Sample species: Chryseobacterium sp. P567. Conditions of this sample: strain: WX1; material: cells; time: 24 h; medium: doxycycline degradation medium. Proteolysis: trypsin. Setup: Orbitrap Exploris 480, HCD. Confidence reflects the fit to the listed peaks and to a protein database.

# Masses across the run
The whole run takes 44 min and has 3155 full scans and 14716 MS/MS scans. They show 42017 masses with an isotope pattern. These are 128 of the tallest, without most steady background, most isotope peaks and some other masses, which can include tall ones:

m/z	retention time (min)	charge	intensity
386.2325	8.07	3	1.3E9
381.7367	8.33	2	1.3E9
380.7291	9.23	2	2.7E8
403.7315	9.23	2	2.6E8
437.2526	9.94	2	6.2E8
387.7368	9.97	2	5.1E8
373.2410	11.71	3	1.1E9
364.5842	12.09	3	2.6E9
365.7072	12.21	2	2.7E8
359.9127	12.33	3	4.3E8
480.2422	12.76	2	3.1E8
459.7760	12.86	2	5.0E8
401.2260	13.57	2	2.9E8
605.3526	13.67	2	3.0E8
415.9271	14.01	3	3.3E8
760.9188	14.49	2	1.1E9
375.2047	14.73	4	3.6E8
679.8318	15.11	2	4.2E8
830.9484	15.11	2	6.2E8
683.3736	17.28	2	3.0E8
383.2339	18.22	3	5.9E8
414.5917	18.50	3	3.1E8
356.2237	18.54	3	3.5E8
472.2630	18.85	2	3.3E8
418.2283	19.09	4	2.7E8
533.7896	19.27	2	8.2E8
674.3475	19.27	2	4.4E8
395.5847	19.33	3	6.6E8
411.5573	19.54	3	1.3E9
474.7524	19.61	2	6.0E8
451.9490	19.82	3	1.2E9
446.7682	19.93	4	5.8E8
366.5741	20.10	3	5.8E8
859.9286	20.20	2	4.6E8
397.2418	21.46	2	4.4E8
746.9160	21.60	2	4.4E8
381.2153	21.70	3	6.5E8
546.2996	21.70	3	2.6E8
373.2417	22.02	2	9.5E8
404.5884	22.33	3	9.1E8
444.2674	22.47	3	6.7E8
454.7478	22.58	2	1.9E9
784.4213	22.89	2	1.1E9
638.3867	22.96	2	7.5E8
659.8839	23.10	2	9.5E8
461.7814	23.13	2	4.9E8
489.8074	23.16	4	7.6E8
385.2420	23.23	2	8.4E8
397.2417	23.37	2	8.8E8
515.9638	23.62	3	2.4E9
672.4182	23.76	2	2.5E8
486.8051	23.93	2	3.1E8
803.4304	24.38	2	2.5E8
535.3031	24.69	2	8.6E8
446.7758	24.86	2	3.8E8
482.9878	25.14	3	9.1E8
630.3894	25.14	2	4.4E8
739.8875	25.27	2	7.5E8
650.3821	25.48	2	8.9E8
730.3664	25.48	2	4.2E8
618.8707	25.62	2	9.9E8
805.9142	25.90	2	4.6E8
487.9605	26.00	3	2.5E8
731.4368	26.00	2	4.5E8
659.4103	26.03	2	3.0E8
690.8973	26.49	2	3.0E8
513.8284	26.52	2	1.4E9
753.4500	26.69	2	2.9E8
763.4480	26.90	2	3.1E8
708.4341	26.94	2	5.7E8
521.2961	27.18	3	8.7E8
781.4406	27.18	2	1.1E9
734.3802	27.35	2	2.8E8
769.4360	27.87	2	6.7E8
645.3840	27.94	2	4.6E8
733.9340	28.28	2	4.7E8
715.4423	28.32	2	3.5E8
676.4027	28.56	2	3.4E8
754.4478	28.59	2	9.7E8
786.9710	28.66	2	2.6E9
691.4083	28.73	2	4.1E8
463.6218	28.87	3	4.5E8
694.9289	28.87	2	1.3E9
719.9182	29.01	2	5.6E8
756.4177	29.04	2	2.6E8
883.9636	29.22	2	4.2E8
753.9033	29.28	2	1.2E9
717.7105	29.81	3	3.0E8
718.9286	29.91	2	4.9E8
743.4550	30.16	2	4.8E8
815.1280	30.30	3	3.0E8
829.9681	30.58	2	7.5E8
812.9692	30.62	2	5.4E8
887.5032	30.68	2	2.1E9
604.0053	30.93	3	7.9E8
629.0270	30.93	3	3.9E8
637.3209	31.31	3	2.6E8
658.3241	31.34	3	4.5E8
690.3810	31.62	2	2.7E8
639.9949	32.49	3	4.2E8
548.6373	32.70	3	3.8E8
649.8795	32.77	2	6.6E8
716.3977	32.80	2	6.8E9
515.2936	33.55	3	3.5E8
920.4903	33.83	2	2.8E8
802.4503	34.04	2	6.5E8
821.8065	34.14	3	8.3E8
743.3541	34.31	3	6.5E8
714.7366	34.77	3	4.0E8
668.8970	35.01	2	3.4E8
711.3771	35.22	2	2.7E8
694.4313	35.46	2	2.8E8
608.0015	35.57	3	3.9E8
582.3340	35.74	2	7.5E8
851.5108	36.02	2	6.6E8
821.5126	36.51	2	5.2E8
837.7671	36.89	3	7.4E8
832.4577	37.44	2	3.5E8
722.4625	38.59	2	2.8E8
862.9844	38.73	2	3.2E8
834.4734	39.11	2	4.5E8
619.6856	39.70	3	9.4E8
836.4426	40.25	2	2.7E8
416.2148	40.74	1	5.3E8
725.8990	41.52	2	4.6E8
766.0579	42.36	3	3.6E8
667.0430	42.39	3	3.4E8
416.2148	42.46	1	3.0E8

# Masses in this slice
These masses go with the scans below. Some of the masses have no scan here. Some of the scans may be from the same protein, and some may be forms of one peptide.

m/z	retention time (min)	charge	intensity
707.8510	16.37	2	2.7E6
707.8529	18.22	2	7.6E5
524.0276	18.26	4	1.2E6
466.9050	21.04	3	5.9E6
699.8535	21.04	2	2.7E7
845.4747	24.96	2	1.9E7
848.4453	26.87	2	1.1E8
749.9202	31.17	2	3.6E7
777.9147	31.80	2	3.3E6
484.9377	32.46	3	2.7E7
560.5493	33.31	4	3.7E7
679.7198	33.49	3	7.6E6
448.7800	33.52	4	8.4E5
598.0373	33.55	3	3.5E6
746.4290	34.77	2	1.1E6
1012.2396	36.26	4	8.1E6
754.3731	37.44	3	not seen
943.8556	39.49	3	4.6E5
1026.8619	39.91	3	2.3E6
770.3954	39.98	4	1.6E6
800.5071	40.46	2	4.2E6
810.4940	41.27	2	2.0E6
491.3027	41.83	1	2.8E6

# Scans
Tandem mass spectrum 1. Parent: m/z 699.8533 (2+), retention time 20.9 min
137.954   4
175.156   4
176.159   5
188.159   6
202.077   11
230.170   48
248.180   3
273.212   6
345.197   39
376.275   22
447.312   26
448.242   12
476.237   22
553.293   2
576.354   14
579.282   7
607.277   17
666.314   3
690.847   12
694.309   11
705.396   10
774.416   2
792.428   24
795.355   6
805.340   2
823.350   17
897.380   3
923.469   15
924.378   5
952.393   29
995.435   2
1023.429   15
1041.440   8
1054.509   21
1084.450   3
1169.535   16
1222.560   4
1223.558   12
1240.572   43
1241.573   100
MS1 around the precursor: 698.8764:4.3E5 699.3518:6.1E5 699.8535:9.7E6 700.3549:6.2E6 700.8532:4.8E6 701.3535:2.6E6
Likeliest peptide: [+229.1629]-DMMSEEAK[+229.1629] (confidence 0.99)
Assigned peaks: 230.170 = tag ion, 345.197 = b1, 376.275 = y1, 447.312 = y2, 448.242 = a2, 476.237 = b2, 576.354 = y3, 579.282 = a3, 607.277 = b3, 666.314 = a4, 690.847 = parent-H2O^2, 694.309 = b4, 705.396 = y4, 774.416 = y5-H2O, 792.428 = y5, 795.355 = a5, 805.340 = b5-H2O, 823.350 = b5, 923.469 = y6, 952.393 = b6, 995.435 = a7, 1023.429 = b7, 1054.509 = y7

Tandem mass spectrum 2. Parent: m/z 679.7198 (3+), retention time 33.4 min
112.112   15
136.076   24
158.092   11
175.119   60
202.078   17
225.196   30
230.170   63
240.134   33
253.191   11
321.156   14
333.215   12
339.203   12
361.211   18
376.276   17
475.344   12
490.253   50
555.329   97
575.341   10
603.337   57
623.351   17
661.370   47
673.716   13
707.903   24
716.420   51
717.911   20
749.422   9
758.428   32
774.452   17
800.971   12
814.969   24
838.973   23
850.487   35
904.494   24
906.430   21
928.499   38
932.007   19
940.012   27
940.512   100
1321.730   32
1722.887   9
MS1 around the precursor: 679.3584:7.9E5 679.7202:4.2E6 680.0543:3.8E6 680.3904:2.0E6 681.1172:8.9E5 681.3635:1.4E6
Likeliest peptide: [+229.1629]-MEILPDK[+229.1629]ETIAYR (confidence 0.99)
Assigned peaks: 136.076 = Y immonium, 158.092 = y1-NH3, 175.119 = y1, 230.170 = tag ion, 321.156 = y2-NH3, 333.215 = a1, 361.211 = b1, 490.253 = b2, 555.329 = y7^2, 575.341 = a3, 603.337 = b3, 623.351 = y5, 661.370 = y9^2, 673.716 = parent-H2O^3, 707.903 = b8^2, 716.420 = b4, 717.911 = y10^2, 749.422 = b9-H2O^2, 758.428 = b9^2, 774.452 = y11^2, 814.969 = b10^2, 838.973 = y12^2, 850.487 = b11^2, 928.499 = b6, 1321.730 = y9

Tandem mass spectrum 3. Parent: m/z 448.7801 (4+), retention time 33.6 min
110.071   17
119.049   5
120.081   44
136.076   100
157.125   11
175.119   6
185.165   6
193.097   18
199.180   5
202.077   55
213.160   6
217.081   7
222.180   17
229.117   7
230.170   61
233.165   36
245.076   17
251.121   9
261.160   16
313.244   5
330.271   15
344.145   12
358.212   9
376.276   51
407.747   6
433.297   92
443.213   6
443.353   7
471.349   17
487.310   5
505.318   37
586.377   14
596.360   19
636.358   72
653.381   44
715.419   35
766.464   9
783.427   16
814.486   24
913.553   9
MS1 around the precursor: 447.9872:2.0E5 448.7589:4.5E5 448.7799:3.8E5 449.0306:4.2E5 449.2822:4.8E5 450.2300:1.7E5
Likeliest peptide: K[+229.1629]IDEVVLIGYGK[+229.1629] (confidence 0.95)
Assigned peaks: 136.076 = Y immonium, 185.165 = internal VL-CO, 213.160 = internal VL, 217.081 = internal DE-CO, 229.117 = internal ID, 230.170 = tag ion, 245.076 = internal DE, 330.271 = a1, 344.145 = internal DEV, 358.212 = b4^2, 376.276 = y1, 407.747 = b5^2, 433.297 = y2, 443.213 = internal DEVV, 443.353 = a2, 471.349 = b2, 586.377 = b3, 596.360 = y3, 636.358 = y4-NH3, 653.381 = y4, 715.419 = b4, 766.464 = y5, 814.486 = b5, 913.553 = b6

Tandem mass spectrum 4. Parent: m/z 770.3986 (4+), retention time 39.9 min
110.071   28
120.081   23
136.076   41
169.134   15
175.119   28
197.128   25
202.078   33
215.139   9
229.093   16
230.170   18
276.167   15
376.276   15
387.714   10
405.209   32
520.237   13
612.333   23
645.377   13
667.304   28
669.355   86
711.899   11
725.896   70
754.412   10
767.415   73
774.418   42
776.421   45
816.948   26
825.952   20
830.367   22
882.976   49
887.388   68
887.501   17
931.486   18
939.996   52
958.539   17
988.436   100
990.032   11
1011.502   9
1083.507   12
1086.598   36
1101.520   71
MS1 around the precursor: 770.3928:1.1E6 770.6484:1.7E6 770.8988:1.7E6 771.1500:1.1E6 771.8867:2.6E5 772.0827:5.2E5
Likeliest peptide: [+229.1629]-TLSNEIAQHNITVNNVLTGYFDTER (confidence 0.99)
Assigned peaks: 110.071 = H immonium, 120.081 = F immonium, 136.076 = Y immonium, 175.119 = y1, 197.128 = internal IT-H2O, 215.139 = internal IT, 229.093 = internal NN, 230.170 = tag ion, 405.209 = y3, 520.237 = y4, 612.333 = b9^2, 645.377 = b4, 667.304 = y5, 669.355 = b10^2, 725.896 = b11^2, 767.415 = b12-H2O^2, 774.418 = b5, 776.421 = b12^2, 816.948 = b13-H2O^2, 825.952 = b13^2, 830.367 = y6, 882.976 = b14^2, 887.388 = y7, 887.501 = b6, 931.486 = b15-NH3^2, 939.996 = b15^2, 958.539 = b7, 988.436 = y8, 1083.507 = y9-H2O, 1086.598 = b8, 1101.520 = y9

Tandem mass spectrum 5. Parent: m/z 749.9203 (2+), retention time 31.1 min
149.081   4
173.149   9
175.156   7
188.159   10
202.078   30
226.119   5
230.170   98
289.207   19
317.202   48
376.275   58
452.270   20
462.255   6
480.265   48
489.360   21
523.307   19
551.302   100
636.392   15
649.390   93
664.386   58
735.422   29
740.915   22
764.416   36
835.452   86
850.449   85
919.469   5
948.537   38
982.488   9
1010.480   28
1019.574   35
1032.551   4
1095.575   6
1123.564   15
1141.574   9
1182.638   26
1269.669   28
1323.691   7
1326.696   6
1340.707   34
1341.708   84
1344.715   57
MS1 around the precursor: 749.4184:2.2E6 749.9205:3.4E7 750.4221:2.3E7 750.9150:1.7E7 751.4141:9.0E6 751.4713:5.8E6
Likeliest peptide: [+229.1629]-SYAIADC[+57.0215]LK[+229.1629] (confidence 0.99)
Assigned peaks: 230.170 = tag ion, 289.207 = a1, 317.202 = b1, 376.275 = y1, 452.270 = a2, 462.255 = b2-H2O, 480.265 = b2, 489.360 = y2, 523.307 = a3, 551.302 = b3, 636.392 = a4, 649.390 = y3, 664.386 = b4, 735.422 = b5, 740.915 = parent-H2O^2, 764.416 = y4, 835.452 = y5, 850.449 = b6, 948.537 = y6, 982.488 = a7, 1010.480 = b7, 1019.574 = y7, 1095.575 = a8, 1123.564 = b8, 1182.638 = y8

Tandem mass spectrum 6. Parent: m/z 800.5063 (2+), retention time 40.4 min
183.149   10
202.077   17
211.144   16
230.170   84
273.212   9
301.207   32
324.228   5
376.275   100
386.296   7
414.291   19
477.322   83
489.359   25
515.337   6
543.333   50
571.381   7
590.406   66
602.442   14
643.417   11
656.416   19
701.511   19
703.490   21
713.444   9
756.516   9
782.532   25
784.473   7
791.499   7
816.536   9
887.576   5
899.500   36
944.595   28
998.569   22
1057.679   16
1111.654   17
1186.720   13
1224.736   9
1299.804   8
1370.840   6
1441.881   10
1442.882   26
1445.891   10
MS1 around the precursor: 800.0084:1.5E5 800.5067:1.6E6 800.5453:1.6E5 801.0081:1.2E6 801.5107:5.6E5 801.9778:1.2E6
Likeliest peptide: [+229.1629]-AIEIGADVILK[+229.1629] (confidence 0.99)
Assigned peaks: 230.170 = tag ion, 273.212 = a1, 301.207 = b1, 376.275 = y1, 386.296 = a2, 414.291 = b2, 489.359 = y2, 515.337 = a3, 543.333 = b3, 602.442 = y3, 656.416 = b4, 701.511 = y4, 713.444 = b5, 784.473 = b6, 791.499 = parent-H2O^2, 816.536 = y5, 887.576 = y6, 899.500 = b7, 944.595 = y7, 998.569 = b8, 1057.679 = y8, 1111.654 = b9, 1186.720 = y9, 1224.736 = b10, 1299.804 = y10

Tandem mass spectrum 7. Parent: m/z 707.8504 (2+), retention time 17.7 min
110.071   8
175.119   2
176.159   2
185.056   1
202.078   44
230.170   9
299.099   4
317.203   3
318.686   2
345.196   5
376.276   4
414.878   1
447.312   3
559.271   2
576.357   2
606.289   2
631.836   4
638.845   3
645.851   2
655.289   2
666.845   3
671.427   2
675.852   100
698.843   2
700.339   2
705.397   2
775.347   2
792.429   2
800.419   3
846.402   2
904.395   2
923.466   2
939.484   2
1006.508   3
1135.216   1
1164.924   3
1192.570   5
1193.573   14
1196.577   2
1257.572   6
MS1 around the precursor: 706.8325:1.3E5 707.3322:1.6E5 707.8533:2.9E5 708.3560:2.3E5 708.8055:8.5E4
Against scan 1, this peptide measures about 15.99 Da heavier. Recurring here: that scan's b1, y1, y2, y3, y4, y5 and y6.
Likeliest peptide: [+229.1629]-DM[+15.9949]MSEEAK[+229.1629] (confidence 0.85) or [+229.1629]-DMM[+15.9949]SEEAK[+229.1629] (confidence 0.05)
The doubt is over which residue is modified.
Assigned peaks under the best match: 230.170 = tag ion, 317.203 = a1, 345.196 = b1, 376.276 = y1, 447.312 = y2, 559.271 = b3-CH4SO, 576.357 = y3, 675.852 = parent-CH4SO^2, 698.843 = parent-H2O^2, 705.397 = y4, 775.347 = b5-CH4SO, 792.429 = y5, 904.395 = b6-CH4SO, 923.466 = y6, 1006.508 = y7-CH4SO

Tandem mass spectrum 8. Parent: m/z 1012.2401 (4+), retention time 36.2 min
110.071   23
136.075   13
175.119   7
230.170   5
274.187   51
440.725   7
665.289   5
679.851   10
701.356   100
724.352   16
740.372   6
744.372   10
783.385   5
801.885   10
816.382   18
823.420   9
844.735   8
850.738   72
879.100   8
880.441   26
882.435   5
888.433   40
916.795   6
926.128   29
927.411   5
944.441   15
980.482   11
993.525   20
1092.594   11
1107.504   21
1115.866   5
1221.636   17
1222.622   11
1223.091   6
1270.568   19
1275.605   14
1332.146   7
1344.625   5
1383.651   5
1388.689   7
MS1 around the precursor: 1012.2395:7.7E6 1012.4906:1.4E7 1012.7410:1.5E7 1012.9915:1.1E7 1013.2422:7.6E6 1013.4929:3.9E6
Likeliest peptide: [+229.1629]-SM[+15.9949]FEVGLVEHED[+14.0157]GGK[+229.1629]DESDIIYYQDPASGDVR (confidence 0.10) or [+229.1629]-SM[+15.9949]FEVGLVEHEDGGK[+229.1629]D[+14.0157]ESDIIYYQDPASGDVR (confidence 0.10) or [+229.1629]-SM[+15.9949]FEVGLVEHEDGGK[+229.1629]DESD[+14.0157]IIYYQDPASGDVR (confidence 0.10)
The doubt is over which residue is modified.
Assigned peaks under the best match: 110.071 = H immonium, 136.075 = Y immonium, 175.119 = y1, 230.170 = tag ion, 274.187 = y2, 701.356 = y7, 740.372 = b16^3, 783.385 = b17^3, 816.382 = y8, 850.738 = b19^3, 888.433 = b20^3, 926.128 = b21^3, 927.411 = y9-NH3, 944.441 = y9, 980.482 = b22^3, 1107.504 = y10, 1115.866 = b25^3, 1270.568 = y11, 1275.605 = b19^2, 1332.146 = b20^2, 1383.651 = y12, 1388.689 = b21^2

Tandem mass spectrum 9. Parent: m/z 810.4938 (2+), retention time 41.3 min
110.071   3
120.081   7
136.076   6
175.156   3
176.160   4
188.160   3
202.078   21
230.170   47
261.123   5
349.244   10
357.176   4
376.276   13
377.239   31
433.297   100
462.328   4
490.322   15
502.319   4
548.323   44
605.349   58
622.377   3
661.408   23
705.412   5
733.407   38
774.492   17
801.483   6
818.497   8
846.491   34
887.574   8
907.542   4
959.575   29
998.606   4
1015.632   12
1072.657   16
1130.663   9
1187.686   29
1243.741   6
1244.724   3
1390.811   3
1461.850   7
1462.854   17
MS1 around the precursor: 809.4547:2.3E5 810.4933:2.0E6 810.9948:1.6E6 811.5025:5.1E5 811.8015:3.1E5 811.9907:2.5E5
Likeliest peptide: [+229.1629]-FIDQIILN[+0.9840]GK[+229.1629] (confidence 0.99)
Assigned peaks: 120.081 = F immonium, 230.170 = tag ion, 349.244 = a1, 357.176 = internal IDQ, 376.276 = y1, 377.239 = b1, 433.297 = y2, 462.328 = a2, 490.322 = b2, 548.323 = y3, 605.349 = b3, 622.377 = y9^2, 661.408 = y4, 705.412 = a4, 733.407 = b4, 774.492 = y5, 801.483 = parent-H2O^2, 818.497 = a5, 846.491 = b5, 887.574 = y6, 959.575 = b6, 998.606 = y7-NH3, 1015.632 = y7, 1072.657 = b7, 1130.663 = y8, 1187.686 = b8, 1243.741 = y9

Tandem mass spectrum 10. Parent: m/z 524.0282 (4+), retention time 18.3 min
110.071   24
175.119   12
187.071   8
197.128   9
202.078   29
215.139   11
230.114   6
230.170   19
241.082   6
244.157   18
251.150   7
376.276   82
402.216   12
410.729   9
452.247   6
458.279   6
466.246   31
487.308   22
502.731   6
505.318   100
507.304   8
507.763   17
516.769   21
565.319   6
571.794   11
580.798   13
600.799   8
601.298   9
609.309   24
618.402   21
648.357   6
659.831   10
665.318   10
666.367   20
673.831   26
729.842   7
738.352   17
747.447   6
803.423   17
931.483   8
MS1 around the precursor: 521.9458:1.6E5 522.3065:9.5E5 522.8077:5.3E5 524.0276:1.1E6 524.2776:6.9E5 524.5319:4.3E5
Likeliest peptide: [+229.1629]-YATTHQTQGEELEK[+229.1629] (confidence 0.99)
Assigned peaks: 110.071 = H immonium, 187.071 = internal GE, 230.114 = internal QT, 230.170 = tag ion, 244.157 = y2-H2O^2, 376.276 = y1, 402.216 = b5^2, 466.246 = b6^2, 487.308 = y2-H2O, 505.318 = y2, 507.763 = b7-H2O^2, 516.769 = b7^2, 565.319 = b3, 571.794 = b8-H2O^2, 580.798 = b8^2, 600.799 = b9-NH3^2, 601.298 = b9-NH3^2 M+1, 609.309 = b9^2, 618.402 = y3, 648.357 = b4-H2O, 665.318 = b10-NH3^2, 666.367 = b4, 673.831 = b10^2, 729.842 = b11-NH3^2, 738.352 = b11^2, 747.447 = y4, 803.423 = b5, 931.483 = b6

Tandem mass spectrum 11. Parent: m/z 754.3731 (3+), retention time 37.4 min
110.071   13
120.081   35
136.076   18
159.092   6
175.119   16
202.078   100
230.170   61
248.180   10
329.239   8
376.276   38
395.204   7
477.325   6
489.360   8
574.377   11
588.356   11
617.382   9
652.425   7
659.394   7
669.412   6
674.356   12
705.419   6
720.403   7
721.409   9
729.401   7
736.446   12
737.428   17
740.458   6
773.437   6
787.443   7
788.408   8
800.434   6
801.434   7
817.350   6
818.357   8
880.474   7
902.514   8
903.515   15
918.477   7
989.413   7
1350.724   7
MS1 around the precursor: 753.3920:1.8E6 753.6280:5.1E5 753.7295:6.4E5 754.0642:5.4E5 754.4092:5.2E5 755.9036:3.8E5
Likeliest peptide: [+229.1629]-SVTAANTDAVLSGFGMDGYR (confidence 0.90)
Assigned peaks: 120.081 = F immonium, 136.076 = Y immonium, 175.119 = y1, 230.170 = tag ion, 395.204 = y3, 588.356 = b4, 659.394 = b5, 773.437 = b6, 989.413 = y9

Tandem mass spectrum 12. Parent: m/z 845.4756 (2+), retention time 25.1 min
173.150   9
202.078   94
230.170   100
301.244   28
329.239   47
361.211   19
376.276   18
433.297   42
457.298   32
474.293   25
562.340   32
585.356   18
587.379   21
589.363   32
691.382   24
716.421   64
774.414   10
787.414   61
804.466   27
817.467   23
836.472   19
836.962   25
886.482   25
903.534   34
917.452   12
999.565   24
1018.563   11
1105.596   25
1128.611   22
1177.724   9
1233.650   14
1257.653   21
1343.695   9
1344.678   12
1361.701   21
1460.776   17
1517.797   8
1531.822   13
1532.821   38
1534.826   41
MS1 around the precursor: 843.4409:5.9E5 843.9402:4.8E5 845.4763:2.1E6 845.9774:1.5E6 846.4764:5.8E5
Likeliest peptide: [+229.1629]-VQQSDVLEEGK[+229.1629] (confidence 0.99)
Assigned peaks: 230.170 = tag ion, 301.244 = a1, 329.239 = b1, 376.276 = y1, 433.297 = y2, 457.298 = b2, 562.340 = y3, 585.356 = b3, 691.382 = y4, 787.414 = b5, 804.466 = y5, 836.472 = parent-H2O^2, 836.962 = parent-NH3^2, 886.482 = b6, 903.534 = y6, 999.565 = b7, 1018.563 = y7, 1105.596 = y8, 1128.611 = b8, 1233.650 = y9, 1257.653 = b9, 1343.695 = y10-H2O, 1344.678 = y10-NH3, 1361.701 = y10

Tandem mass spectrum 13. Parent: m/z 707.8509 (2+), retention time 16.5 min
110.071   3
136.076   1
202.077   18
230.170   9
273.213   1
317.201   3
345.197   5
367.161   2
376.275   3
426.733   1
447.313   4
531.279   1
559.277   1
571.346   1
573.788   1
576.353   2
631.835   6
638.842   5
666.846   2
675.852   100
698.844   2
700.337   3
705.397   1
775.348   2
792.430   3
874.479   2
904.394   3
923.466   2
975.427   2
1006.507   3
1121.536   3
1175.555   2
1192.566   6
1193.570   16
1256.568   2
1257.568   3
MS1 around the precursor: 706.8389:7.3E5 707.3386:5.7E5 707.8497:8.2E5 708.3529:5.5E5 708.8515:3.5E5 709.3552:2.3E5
Same precursor as scan 7. The peaks in common include that scan's b1, y1, y2, y3, y4, y5 and y6.
Likeliest peptide: [+229.1629]-DM[+15.9949]MSEEAK[+229.1629] (confidence 0.80) or [+229.1629]-DMM[+15.9949]SEEAK[+229.1629] (confidence 0.05)
The doubt is over which residue is modified.
Assigned peaks under the best match: 230.170 = tag ion, 317.201 = a1, 345.197 = b1, 376.275 = y1, 447.313 = y2, 559.277 = b3-CH4SO, 576.353 = y3, 675.852 = parent-CH4SO^2, 698.844 = parent-H2O^2, 705.397 = y4, 775.348 = b5-CH4SO, 792.430 = y5, 904.394 = b6-CH4SO, 923.466 = y6, 975.427 = b7-CH4SO, 1006.507 = y7-CH4SO

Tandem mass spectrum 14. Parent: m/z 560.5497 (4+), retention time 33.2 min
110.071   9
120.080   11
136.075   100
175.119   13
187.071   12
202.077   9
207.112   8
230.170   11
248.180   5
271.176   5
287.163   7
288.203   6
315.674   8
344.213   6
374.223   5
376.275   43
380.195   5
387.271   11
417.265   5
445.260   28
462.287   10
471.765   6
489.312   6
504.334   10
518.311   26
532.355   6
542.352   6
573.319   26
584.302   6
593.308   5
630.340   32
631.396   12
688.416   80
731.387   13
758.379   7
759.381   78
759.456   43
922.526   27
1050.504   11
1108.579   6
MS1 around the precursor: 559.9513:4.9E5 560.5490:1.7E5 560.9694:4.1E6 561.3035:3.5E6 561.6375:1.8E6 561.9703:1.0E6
Likeliest peptide: [+229.1629]-VTLHFDSSSFDGNVQK[+229.1629] (confidence 0.60)
Assigned peaks: 110.071 = H immonium, 120.080 = F immonium, 230.170 = tag ion, 376.275 = y1, 471.765 = b6^2, 504.334 = y2, 593.308 = b9-H2O^2

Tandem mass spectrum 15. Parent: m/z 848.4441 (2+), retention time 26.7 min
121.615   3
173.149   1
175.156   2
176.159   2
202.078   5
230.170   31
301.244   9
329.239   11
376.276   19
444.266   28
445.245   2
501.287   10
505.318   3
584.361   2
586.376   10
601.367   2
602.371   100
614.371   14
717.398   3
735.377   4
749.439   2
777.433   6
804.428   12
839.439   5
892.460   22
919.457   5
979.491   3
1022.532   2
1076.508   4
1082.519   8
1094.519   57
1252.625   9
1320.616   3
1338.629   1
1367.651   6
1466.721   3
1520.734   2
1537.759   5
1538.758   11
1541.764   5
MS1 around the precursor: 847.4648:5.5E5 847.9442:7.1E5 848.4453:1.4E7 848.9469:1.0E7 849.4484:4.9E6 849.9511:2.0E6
Likeliest peptide: [+229.1629]-VDGIYDSDPEK[+229.1629] (confidence 0.99)
Assigned peaks: 230.170 = tag ion, 301.244 = a1, 329.239 = b1, 376.276 = y1, 444.266 = b2, 501.287 = b3, 505.318 = y2, 584.361 = y3-H2O, 586.376 = a4, 602.371 = y3, 614.371 = b4, 717.398 = y4, 749.439 = a5, 777.433 = b5, 804.428 = y5, 839.439 = parent-H2O^2, 892.460 = b6, 919.457 = y6, 979.491 = b7, 1076.508 = b8-H2O, 1082.519 = y7, 1094.519 = b8, 1252.625 = y9, 1320.616 = b10, 1367.651 = y10

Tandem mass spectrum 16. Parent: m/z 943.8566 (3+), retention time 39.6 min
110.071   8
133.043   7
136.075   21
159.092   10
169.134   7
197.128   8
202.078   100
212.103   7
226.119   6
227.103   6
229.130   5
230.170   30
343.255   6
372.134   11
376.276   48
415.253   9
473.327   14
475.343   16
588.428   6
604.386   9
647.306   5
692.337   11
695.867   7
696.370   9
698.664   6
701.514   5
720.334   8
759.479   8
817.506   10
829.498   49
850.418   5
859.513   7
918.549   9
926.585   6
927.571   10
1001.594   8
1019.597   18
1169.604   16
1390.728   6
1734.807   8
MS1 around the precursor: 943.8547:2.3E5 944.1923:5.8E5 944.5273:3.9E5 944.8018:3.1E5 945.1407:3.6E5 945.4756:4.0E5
Likeliest peptide: [+229.1629]-IIM[+15.9949]TLTTPNC[+57.0215]PVAETLPQEVK[+229.1629] (confidence 0.90)
Assigned peaks: 133.043 = C(cam) immonium, 230.170 = tag ion, 343.255 = b1, 372.134 = internal PNC[+57.0215], 376.276 = y1, 415.253 = y5^2, 475.343 = y2, 604.386 = y3, 817.506 = b5, 829.498 = y5, 918.549 = b6, 1001.594 = b7-H2O, 1019.597 = b7, 1390.728 = b10

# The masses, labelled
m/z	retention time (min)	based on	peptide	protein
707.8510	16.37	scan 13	[+229.1629]-DM[+15.9949]MSEEAK[+229.1629] (site uncertain)	SUF system Fe-S cluster assembly protein (A0A1Z3W6F9)
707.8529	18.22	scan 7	[+229.1629]-DM[+15.9949]MSEEAK[+229.1629] (site uncertain)	SUF system Fe-S cluster assembly protein (A0A1Z3W6F9)
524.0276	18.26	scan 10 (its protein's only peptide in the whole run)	[+229.1629]-YATTHQTQGEELEK[+229.1629]	ATP-grasp domain-containing protein (A0A411DL99) (rests on one peptide)
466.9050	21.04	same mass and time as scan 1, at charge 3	[+229.1629]-DMMSEEAK[+229.1629]	SUF system Fe-S cluster assembly protein (A0A1Z3W6F9)
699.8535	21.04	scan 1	[+229.1629]-DMMSEEAK[+229.1629]	SUF system Fe-S cluster assembly protein (A0A1Z3W6F9)
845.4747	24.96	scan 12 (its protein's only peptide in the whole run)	[+229.1629]-VQQSDVLEEGK[+229.1629]	Thioredoxin family protein (A0A411DKZ0) (rests on one peptide)
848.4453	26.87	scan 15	[+229.1629]-VDGIYDSDPEK[+229.1629]	pyrH
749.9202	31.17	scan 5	[+229.1629]-SYAIADC[+57.0215]LK[+229.1629]	aroQ
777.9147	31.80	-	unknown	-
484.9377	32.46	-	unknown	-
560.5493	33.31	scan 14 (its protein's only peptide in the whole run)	[+229.1629]-VTLHFDSSSFDGNVQK[+229.1629] (uncertain)	DUF1573 domain-containing protein (A0A411DHZ0), if the peptide is right (rests on one peptide)
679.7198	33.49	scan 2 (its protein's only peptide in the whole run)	[+229.1629]-MEILPDK[+229.1629]ETIAYR	2TM domain-containing protein (A0A411DS22) (rests on one peptide)
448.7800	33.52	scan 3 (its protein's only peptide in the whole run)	K[+229.1629]IDEVVLIGYGK[+229.1629]	a variant or close relative of SusC/RagA family TonB-linked outer membrane protein (A0A4U8VJA6) (rests on one peptide)
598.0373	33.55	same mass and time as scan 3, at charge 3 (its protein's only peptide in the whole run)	K[+229.1629]IDEVVLIGYGK[+229.1629]	a variant or close relative of SusC/RagA family TonB-linked outer membrane protein (A0A4U8VJA6) (rests on one peptide)
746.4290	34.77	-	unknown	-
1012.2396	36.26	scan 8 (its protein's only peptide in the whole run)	[+229.1629]-SM[+15.9949]FEVGLVEHED[+14.0157]GGK[+229.1629]DESDIIYYQDPASGDVR (only a guess)	PASTA domain-containing protein (A0A411DPF8), if the peptide is right (rests on one peptide)
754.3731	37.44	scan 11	[+229.1629]-SVTAANTDAVLSGFGMDGYR	aroQ
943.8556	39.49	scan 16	[+229.1629]-IIM[+15.9949]TLTTPNC[+57.0215]PVAETLPQEVK[+229.1629]	SUF system Fe-S cluster assembly protein (A0A1Z3W6F9)
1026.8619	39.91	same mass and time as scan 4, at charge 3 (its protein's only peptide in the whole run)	[+229.1629]-TLSNEIAQHNITVNNVLTGYFDTER	SDR family oxidoreductase (A0A411DN09) (rests on one peptide)
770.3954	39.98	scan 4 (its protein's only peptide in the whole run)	[+229.1629]-TLSNEIAQHNITVNNVLTGYFDTER	SDR family oxidoreductase (A0A411DN09) (rests on one peptide)
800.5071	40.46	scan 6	[+229.1629]-AIEIGADVILK[+229.1629]	pyrH
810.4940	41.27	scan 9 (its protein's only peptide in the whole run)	[+229.1629]-FIDQIILN[+0.9840]GK[+229.1629]	Gliding motility protein GldB (A0A411DJD2) (rests on one peptide)
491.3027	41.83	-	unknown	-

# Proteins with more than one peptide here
- Scans 1, 7, 13 and 16: 2 peptides of SUF system Fe-S cluster assembly protein (EG352_15400, A0A1Z3W6F9, Chryseobacterium indologenes). These scans cover residues 50-70 and 95-102 of its 108 residues.
- Scans 5 and 11: 2 peptides of 3-dehydroquinate dehydratase (aroQ, A0AAD0YYE1, Chryseobacterium indologenes). These scans cover residues 77-85 and 109-128 of its 135 residues.
- Scans 6 and 15: 2 peptides of Uridylate kinase (pyrH, A0A411DTJ0, Chryseobacterium indologenes). These scans cover residues 147-157 and 161-171 of its 235 residues.